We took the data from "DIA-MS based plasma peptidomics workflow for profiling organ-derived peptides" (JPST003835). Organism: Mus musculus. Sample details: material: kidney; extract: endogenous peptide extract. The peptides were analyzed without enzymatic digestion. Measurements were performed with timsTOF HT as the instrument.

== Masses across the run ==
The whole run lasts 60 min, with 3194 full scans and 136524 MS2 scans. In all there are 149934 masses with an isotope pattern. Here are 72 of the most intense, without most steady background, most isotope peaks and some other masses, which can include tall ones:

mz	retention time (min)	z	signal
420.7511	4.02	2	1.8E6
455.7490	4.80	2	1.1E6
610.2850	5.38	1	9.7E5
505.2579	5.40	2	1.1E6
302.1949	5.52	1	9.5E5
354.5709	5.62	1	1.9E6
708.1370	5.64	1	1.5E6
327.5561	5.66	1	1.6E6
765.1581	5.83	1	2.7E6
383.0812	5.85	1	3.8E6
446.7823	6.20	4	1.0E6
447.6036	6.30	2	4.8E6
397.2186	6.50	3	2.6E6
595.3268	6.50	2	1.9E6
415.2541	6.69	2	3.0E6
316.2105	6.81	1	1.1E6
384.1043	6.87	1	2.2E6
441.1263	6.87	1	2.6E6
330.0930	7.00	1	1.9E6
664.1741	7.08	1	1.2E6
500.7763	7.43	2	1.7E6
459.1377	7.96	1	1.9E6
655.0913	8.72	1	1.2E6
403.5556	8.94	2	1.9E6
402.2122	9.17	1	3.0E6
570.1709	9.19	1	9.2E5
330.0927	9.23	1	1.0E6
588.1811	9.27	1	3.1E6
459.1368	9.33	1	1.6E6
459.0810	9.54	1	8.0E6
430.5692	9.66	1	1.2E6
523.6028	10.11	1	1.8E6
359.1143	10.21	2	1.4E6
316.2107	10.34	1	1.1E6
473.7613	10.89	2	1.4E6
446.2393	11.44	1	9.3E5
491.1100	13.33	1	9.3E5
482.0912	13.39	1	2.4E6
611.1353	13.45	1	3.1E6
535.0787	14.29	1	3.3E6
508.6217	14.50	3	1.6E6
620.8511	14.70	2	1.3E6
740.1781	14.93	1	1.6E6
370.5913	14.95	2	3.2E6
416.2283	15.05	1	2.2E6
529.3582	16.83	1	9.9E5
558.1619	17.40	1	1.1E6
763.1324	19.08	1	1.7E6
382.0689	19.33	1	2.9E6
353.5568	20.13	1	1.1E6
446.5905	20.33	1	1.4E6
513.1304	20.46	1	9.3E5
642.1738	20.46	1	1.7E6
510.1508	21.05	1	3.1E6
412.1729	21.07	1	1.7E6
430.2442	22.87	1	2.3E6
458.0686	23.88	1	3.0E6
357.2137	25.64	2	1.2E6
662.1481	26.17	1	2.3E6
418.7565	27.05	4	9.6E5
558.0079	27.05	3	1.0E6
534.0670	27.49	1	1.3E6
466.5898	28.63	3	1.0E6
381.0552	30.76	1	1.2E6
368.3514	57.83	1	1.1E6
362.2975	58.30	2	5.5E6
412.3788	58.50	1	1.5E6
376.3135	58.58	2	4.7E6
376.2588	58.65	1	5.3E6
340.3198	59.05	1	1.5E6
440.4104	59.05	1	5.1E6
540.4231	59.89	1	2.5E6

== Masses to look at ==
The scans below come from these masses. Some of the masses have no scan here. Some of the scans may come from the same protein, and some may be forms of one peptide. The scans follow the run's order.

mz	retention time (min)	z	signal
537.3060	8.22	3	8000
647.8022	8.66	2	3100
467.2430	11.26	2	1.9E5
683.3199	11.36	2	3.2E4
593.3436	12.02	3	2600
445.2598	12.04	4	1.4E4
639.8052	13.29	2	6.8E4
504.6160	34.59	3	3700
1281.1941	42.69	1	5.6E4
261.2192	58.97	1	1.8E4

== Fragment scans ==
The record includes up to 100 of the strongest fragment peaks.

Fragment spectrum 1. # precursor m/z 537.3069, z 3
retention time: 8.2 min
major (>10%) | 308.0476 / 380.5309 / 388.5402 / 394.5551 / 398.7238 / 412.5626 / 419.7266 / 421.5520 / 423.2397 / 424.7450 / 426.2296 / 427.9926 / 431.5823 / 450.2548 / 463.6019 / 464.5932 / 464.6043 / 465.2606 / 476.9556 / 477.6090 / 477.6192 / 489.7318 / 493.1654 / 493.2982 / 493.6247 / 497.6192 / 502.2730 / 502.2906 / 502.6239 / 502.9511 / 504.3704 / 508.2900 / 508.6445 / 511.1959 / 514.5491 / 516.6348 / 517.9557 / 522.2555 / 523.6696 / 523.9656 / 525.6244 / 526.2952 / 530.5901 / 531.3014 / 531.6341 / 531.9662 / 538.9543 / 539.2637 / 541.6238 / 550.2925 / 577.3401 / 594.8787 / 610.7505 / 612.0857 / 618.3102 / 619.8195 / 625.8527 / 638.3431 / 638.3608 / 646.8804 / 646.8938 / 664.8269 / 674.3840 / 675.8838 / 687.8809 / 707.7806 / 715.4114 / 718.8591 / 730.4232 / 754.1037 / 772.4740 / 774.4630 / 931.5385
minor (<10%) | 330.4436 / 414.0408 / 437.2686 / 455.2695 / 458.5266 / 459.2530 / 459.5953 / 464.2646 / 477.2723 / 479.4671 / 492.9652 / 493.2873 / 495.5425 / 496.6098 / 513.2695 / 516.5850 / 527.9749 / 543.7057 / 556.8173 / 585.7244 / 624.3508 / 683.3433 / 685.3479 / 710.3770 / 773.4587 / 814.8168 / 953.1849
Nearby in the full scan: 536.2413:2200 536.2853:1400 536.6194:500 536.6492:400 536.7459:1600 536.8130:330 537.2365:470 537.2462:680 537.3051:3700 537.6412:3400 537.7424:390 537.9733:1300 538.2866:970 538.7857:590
Identified fragments: [(419.7266, "b7++"), (437.2686, "y12+++"), (493.2982, "y9++"), (531.3014, "parent-H2O+++"), (531.6341, "parent-NH3+++"), (531.9662, "parent-NH3+++ 13C"), (577.3401, "y11++"), (638.3431, "b11-NH3++"), (646.8804, "y12-NH3++"), (687.8809, "b12-NH3++"), (715.4114, "y13-NH3++"), (772.4740, "y7")]
Best candidate: YHRAPGRGQRLVLS 0.60 or anything else 0.40

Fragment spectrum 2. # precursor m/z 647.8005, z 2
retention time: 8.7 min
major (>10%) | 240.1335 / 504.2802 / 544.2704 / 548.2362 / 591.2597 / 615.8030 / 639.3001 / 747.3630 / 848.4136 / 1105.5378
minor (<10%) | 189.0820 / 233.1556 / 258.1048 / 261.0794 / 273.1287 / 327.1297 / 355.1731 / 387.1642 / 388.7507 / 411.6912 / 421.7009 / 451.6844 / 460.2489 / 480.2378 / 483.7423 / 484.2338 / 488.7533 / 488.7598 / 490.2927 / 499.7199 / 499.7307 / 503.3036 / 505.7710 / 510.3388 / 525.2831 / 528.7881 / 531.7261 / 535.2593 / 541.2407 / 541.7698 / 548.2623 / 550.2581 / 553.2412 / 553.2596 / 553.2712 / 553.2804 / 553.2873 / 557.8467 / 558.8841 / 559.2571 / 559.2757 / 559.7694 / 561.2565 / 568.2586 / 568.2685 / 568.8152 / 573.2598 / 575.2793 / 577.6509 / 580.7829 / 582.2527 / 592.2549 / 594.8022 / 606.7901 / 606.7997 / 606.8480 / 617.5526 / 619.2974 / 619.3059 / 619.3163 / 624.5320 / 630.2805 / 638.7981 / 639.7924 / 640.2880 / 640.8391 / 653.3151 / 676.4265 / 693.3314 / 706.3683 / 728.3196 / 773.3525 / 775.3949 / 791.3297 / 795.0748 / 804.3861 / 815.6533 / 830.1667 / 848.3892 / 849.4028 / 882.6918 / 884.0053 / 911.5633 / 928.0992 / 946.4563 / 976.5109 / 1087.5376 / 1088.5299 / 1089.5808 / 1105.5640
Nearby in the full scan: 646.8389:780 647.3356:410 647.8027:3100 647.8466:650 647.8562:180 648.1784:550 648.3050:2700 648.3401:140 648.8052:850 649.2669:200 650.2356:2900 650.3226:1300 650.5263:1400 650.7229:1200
Identified fragments: [(387.1642, "b6-H2O++"), (480.2378, "y8-NH3++"), (488.7533, "y8++"), (504.2802, "y4"), (531.7261, "b8++"), (544.2704, "y9-H2O++"), (548.2362, "b4"), (553.2804, "y9++"), (582.2527, "b9++"), (615.8030, "parent-CH4SO++"), (619.3059, "y5"), (638.7981, "parent-H2O++"), (639.3001, "parent-NH3++"), (747.3630, "y6"), (791.3297, "b6"), (848.4136, "y7"), (976.5109, "y8"), (1087.5376, "y9-H2O"), (1088.5299, "y9-NH3"), (1105.5378, "y9")]
Best candidate: (ac)-M(ox)EKTQDRDTL 0.99

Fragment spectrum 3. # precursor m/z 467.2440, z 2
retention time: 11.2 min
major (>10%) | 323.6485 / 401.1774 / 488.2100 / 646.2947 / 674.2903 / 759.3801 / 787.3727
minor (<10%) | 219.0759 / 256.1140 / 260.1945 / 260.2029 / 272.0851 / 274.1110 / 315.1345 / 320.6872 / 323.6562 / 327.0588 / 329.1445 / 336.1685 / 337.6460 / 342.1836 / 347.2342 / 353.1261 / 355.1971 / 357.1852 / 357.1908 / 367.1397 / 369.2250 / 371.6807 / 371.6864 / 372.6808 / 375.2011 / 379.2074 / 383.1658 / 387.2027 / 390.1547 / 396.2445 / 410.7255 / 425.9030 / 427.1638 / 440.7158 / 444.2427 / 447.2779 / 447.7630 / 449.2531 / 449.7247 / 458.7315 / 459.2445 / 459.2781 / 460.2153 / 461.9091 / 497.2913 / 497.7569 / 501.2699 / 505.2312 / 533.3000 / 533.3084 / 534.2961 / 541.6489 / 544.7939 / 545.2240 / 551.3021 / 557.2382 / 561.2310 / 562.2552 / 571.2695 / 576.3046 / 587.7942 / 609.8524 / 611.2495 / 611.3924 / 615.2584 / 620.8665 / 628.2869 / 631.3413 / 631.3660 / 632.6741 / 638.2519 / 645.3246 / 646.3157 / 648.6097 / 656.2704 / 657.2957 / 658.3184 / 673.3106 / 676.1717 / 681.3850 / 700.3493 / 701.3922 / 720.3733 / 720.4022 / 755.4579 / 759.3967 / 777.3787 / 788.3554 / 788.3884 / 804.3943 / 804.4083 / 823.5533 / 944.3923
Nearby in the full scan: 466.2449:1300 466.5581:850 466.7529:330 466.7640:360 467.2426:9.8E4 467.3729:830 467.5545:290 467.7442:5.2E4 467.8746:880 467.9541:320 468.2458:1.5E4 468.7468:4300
Identified fragments: [(260.1945, "y2"), (337.6460, "b5++"), (383.1658, "b3-H2O"), (387.2027, "int(SWL)"), (401.1774, "b3"), (458.7315, "parent-NH3++"), (460.2153, "a4"), (488.2100, "b4"), (533.3084, "y4"), (646.2947, "a5"), (674.2903, "b5"), (759.3801, "a6"), (777.3787, "y6"), (787.3727, "b6")]
Best candidate: REDSWLK 0.60 or anything else 0.40

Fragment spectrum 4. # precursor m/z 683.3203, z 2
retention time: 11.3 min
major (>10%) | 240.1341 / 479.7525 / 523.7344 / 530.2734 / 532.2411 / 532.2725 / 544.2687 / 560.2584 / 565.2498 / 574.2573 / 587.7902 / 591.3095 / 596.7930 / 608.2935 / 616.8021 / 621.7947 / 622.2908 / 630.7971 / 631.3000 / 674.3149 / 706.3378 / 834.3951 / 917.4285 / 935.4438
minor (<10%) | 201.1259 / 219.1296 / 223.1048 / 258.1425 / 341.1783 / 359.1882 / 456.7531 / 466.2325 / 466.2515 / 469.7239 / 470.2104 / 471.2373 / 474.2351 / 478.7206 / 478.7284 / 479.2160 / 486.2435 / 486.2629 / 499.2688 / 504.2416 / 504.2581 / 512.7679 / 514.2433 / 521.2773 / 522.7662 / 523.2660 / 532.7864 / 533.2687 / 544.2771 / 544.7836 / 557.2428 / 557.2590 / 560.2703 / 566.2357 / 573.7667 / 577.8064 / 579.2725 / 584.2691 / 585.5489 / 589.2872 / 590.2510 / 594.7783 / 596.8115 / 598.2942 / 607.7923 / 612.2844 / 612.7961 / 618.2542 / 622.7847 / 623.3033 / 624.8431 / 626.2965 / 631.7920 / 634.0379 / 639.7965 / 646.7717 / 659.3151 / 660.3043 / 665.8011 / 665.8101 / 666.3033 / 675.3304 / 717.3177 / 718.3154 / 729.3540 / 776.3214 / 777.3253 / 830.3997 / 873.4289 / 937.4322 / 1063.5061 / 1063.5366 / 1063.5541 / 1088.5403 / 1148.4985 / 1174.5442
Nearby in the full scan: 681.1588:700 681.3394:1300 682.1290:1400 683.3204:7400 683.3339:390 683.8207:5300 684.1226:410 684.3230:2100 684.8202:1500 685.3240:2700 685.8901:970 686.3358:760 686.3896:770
Identified fragments: [(201.1259, "y2-H2O"), (240.1341, "int(EK-H2O)"), (258.1425, "int(EK)"), (523.2660, "y9-H2O++"), (523.7344, "b8++"), (532.2411, "b4"), (532.2725, "y9++"), (565.2498, "b9-H2O++"), (574.2573, "b9++"), (587.7902, "y10-H2O++"), (591.3095, "y5"), (596.7930, "y10++"), (621.7947, "b10-H2O++"), (622.2908, "b10-NH3++"), (630.7971, "b10++"), (631.3000, "b10++ 13C"), (660.3043, "b5"), (674.3149, "parent-H2O++"), (706.3378, "y6"), (834.3951, "y7"), (917.4285, "y8-H2O"), (935.4438, "y8"), (1063.5366, "y9")]
Best candidate: (ac)-MEKTQDRDTLS 0.99

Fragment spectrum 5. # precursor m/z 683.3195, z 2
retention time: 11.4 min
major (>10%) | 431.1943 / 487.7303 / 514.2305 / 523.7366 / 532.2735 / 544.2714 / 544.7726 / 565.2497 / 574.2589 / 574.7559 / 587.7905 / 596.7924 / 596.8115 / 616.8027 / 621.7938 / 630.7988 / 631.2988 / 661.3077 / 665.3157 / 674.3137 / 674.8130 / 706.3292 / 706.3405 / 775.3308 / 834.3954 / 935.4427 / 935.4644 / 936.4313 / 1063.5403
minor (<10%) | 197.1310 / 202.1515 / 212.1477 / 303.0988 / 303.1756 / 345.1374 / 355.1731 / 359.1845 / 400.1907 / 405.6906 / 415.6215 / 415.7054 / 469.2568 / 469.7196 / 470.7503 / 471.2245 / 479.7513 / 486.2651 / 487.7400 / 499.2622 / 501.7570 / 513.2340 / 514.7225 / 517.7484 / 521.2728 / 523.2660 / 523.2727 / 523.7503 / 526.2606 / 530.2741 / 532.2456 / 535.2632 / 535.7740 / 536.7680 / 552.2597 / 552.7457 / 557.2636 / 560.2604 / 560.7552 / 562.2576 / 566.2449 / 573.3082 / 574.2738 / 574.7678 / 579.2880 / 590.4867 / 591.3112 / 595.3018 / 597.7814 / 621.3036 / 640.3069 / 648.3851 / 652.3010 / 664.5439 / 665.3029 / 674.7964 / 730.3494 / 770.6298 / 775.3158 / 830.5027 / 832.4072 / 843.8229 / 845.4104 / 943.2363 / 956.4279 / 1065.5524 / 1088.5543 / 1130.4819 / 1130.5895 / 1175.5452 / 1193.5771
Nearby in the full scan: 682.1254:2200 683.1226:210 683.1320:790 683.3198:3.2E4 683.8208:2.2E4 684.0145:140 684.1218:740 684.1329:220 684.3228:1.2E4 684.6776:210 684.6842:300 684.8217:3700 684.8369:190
Same precursor as scan 4 and at about the same time. Shared peaks include scan 4's b10++, y5, y6, y7, y8, y9, y9++ and y10++.
Identified fragments: [(303.0988, "b2"), (431.1943, "b3"), (486.2651, "int(RDTL)"), (514.2305, "b4-H2O"), (514.7225, "b8-H2O++"), (523.2660, "y9-H2O++"), (523.7366, "b8++"), (532.2456, "b4"), (532.2735, "y9++"), (565.2497, "b9-H2O++"), (573.3082, "y5-H2O"), (574.2589, "b9++"), (574.7559, "b9++ 13C"), (587.7905, "y10-H2O++"), (591.3112, "y5"), (596.7924, "y10++"), (621.7938, "b10-H2O++"), (630.7988, "b10++"), (631.2988, "b10++ 13C"), (674.3137, "parent-H2O++"), (674.8130, "parent-NH3++"), (706.3405, "y6"), (775.3308, "b6"), (834.3954, "y7"), (935.4427, "y8"), (1063.5403, "y9"), (1130.4819, "b9-NH3"), (1175.5452, "y10-NH3")]
Best candidate: (ac)-MEKTQDRDTLS 0.99

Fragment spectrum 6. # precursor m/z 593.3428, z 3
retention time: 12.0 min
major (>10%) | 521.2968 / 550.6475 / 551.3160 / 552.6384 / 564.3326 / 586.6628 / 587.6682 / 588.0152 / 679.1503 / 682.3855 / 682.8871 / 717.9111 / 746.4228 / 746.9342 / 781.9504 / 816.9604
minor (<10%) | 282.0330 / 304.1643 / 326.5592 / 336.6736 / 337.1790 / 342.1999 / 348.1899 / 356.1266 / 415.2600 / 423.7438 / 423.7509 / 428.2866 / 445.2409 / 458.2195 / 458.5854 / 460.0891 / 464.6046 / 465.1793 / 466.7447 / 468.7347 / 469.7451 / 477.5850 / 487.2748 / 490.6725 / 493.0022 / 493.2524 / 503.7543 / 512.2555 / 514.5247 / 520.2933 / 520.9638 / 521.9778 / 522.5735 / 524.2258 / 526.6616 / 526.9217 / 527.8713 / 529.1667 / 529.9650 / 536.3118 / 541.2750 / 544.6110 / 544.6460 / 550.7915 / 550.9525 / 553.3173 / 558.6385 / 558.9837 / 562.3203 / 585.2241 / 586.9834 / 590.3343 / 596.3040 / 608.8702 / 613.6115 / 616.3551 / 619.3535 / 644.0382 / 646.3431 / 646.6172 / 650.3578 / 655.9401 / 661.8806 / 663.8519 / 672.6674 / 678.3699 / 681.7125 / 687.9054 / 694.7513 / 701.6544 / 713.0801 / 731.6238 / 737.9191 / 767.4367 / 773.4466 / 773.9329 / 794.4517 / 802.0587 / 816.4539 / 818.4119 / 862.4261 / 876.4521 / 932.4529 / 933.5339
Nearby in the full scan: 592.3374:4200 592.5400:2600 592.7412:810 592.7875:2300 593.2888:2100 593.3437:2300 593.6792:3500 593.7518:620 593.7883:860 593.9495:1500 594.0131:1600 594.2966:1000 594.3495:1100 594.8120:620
Identified fragments: [(415.2600, "b4"), (423.7509, "b8++"), (428.2866, "y4"), (536.3118, "y9-NH3++"), (564.3326, "y10-H2O++"), (587.6682, "parent-NH3+++"), (616.3551, "b6-NH3"), (682.3855, "y12++"), (682.8871, "y12++ 13C"), (737.9191, "y13-NH3++"), (746.4228, "y13++"), (773.4466, "y14-NH3++"), (781.9504, "y14++"), (816.4539, "b15++"), (816.9604, "b15++ 13C"), (933.5339, "b9")]
Best candidate: SKAKFAGRSFRNPLAK 0.90

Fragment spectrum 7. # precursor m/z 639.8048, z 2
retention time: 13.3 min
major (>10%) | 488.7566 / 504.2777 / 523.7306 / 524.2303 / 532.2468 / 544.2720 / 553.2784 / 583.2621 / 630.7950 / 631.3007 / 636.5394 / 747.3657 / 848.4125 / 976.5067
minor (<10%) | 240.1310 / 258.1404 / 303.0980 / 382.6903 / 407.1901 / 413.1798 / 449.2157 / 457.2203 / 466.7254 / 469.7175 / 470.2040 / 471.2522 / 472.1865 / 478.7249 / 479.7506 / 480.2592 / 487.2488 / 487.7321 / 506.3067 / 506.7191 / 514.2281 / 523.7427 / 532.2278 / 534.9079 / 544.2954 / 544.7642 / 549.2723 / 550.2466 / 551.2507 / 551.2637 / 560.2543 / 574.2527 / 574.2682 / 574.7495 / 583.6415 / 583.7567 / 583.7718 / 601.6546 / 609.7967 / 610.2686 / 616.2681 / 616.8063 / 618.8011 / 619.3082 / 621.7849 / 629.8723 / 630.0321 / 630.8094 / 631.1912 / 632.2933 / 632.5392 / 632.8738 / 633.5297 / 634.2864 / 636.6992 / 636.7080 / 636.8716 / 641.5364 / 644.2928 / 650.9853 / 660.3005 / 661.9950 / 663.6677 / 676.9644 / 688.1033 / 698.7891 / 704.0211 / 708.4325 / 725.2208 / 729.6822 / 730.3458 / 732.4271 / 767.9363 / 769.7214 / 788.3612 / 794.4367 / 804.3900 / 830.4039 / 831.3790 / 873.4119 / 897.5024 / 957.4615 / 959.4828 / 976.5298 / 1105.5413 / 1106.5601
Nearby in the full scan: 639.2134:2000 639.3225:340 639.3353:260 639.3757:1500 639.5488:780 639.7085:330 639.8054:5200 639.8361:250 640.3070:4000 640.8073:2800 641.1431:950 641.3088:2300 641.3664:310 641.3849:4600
Compared with scan 2, the neutral mass is about 15.99 Da lighter. The peaks in common include scan 2's y4, y5, y6, y7, y8, y8++, y9 and y9++. Shifted by that mass, divided by the ion's charge: that scan's b4 to 532.2468, b8++ to 523.7306, b9++ to 574.2527.
Identified fragments: [(303.0980, "b2"), (413.1798, "b3-H2O"), (457.2203, "b7-H2O++"), (479.7506, "y8-H2O++"), (487.2488, "y4-NH3"), (488.7566, "y8++"), (504.2777, "y4"), (514.2281, "b4-H2O"), (523.7306, "b8++"), (524.2303, "b8++ 13C"), (532.2468, "b4"), (544.2720, "y9-H2O++"), (544.7642, "y9-NH3++"), (553.2784, "y9++"), (574.2527, "b9++"), (619.3082, "y5"), (630.7950, "parent-H2O++"), (631.3007, "parent-NH3++"), (660.3005, "b5"), (730.3458, "y6-NH3"), (747.3657, "y6"), (830.4039, "y7-H2O"), (831.3790, "y7-NH3"), (848.4125, "y7"), (959.4828, "y8-NH3"), (976.5067, "y8"), (1105.5413, "y9")]
Best candidate: (ac)-MEKTQDRDTL 0.99

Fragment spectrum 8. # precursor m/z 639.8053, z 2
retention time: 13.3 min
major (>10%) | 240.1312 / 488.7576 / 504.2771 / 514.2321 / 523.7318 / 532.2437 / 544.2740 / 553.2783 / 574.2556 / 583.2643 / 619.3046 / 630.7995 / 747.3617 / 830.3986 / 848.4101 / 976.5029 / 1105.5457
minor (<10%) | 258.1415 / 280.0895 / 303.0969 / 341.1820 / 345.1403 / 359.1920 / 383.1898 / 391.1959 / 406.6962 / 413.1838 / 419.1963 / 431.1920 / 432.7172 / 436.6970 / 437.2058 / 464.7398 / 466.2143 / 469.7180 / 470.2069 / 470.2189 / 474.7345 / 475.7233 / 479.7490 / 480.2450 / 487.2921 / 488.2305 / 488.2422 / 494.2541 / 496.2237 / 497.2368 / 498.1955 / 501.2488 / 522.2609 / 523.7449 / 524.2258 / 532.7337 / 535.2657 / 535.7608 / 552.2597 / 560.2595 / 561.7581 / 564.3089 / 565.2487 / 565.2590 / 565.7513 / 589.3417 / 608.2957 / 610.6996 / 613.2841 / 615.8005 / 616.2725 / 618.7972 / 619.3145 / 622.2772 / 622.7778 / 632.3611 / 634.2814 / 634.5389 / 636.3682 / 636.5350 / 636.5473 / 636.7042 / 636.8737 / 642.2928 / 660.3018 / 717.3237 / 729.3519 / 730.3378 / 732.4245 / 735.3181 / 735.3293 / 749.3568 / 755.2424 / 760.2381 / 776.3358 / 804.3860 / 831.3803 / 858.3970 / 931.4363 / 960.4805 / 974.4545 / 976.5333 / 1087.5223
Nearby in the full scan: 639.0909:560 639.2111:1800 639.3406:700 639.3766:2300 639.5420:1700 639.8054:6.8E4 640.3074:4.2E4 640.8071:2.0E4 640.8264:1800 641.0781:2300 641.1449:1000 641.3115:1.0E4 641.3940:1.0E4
The same precursor as scan 7 and at about the same time. Recurring here: scan 7's y4, y5, y6, y7, y8, y8++, y9 and y9++.
Identified fragments: [(303.0969, "b2"), (341.1820, "int(EKT-H2O)"), (345.1403, "int(TQD)"), (359.1920, "int(EKT)"), (413.1838, "b3-H2O"), (431.1920, "b3"), (466.2143, "b7++"), (479.7490, "y8-H2O++"), (480.2450, "y8-NH3++"), (488.7576, "y8++"), (504.2771, "y4"), (514.2321, "b4-H2O"), (523.7318, "b8++"), (532.2437, "b4"), (544.2740, "y9-H2O++"), (553.2783, "y9++"), (565.2487, "b9-H2O++"), (574.2556, "b9++"), (619.3046, "y5"), (630.7995, "parent-H2O++"), (642.2928, "b5-H2O"), (660.3018, "b5"), (729.3519, "y6-H2O"), (730.3378, "y6-NH3"), (747.3617, "y6"), (830.3986, "y7-H2O"), (831.3803, "y7-NH3"), (848.4101, "y7"), (931.4363, "b7"), (976.5029, "y8"), (1105.5457, "y9")]
Best candidate: (ac)-MEKTQDRDTL 0.99

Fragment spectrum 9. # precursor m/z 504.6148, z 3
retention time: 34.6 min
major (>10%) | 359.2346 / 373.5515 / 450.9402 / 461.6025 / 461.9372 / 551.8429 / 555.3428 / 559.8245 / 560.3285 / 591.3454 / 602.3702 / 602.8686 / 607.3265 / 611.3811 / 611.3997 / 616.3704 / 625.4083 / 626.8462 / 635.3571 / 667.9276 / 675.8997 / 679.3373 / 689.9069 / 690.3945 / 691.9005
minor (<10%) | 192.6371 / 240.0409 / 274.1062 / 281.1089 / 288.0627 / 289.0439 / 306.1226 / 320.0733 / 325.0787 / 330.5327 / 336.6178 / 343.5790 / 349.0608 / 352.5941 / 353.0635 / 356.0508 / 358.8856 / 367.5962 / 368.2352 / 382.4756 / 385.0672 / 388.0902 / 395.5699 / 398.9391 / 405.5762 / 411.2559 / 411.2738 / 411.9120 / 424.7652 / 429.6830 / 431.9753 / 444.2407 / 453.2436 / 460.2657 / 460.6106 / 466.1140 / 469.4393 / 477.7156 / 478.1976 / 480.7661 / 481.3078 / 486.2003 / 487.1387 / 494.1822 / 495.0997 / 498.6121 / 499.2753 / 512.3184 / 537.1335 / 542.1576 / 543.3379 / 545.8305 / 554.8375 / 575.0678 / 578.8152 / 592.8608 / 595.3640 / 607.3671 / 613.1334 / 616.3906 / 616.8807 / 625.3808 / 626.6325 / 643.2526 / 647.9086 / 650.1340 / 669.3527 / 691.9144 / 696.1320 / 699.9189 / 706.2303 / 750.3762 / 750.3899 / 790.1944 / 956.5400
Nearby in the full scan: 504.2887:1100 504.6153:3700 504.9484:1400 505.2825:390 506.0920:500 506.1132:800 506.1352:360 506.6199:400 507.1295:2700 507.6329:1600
Identified fragments: [(281.1089, "y2"), (461.6025, "y11+++"), (498.6121, "parent-H2O+++"), (512.3184, "b4"), (559.8245, "b9++"), (578.8152, "y9++"), (607.3671, "b10-H2O++"), (616.3704, "b10++"), (625.4083, "b5"), (626.8462, "y10-NH3++"), (635.3571, "y10++"), (679.3373, "y5"), (689.9069, "b11++"), (691.9005, "y11++"), (750.3762, "y6")]
Best candidate: (ac)-SILRIHAREIFD 0.99

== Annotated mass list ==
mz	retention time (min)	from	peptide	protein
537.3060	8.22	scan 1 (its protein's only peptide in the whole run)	YHRAPGRGQRLVLS (uncertain)	Pars2, if the peptide is right (rests on one peptide)
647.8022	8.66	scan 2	(ac)-M(ox)EKTQDRDTL	Nccrp1
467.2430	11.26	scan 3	REDSWLK (uncertain)	-
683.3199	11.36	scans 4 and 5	(ac)-MEKTQDRDTLS	Nccrp1
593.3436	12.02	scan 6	SKAKFAGRSFRNPLAK	Eno1
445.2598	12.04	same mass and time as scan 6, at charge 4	SKAKFAGRSFRNPLAK	Eno1
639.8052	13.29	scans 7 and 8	(ac)-MEKTQDRDTL	Nccrp1
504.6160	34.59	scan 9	(ac)-SILRIHAREIFD	Eno1
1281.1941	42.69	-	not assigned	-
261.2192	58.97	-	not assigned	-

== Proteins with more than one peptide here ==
- Scans 2, 4, 5, 7 and 8: 2 peptides of F-box only protein 50 (Nccrp1, G3X9C2). These scans cover residues 1-11 of its 266 residues.
- Scans 6 and 9: 2 peptides of Alpha-enolase (Eno1, P17182). These scans cover residues 2-13 and 419-434 of its 434 residues.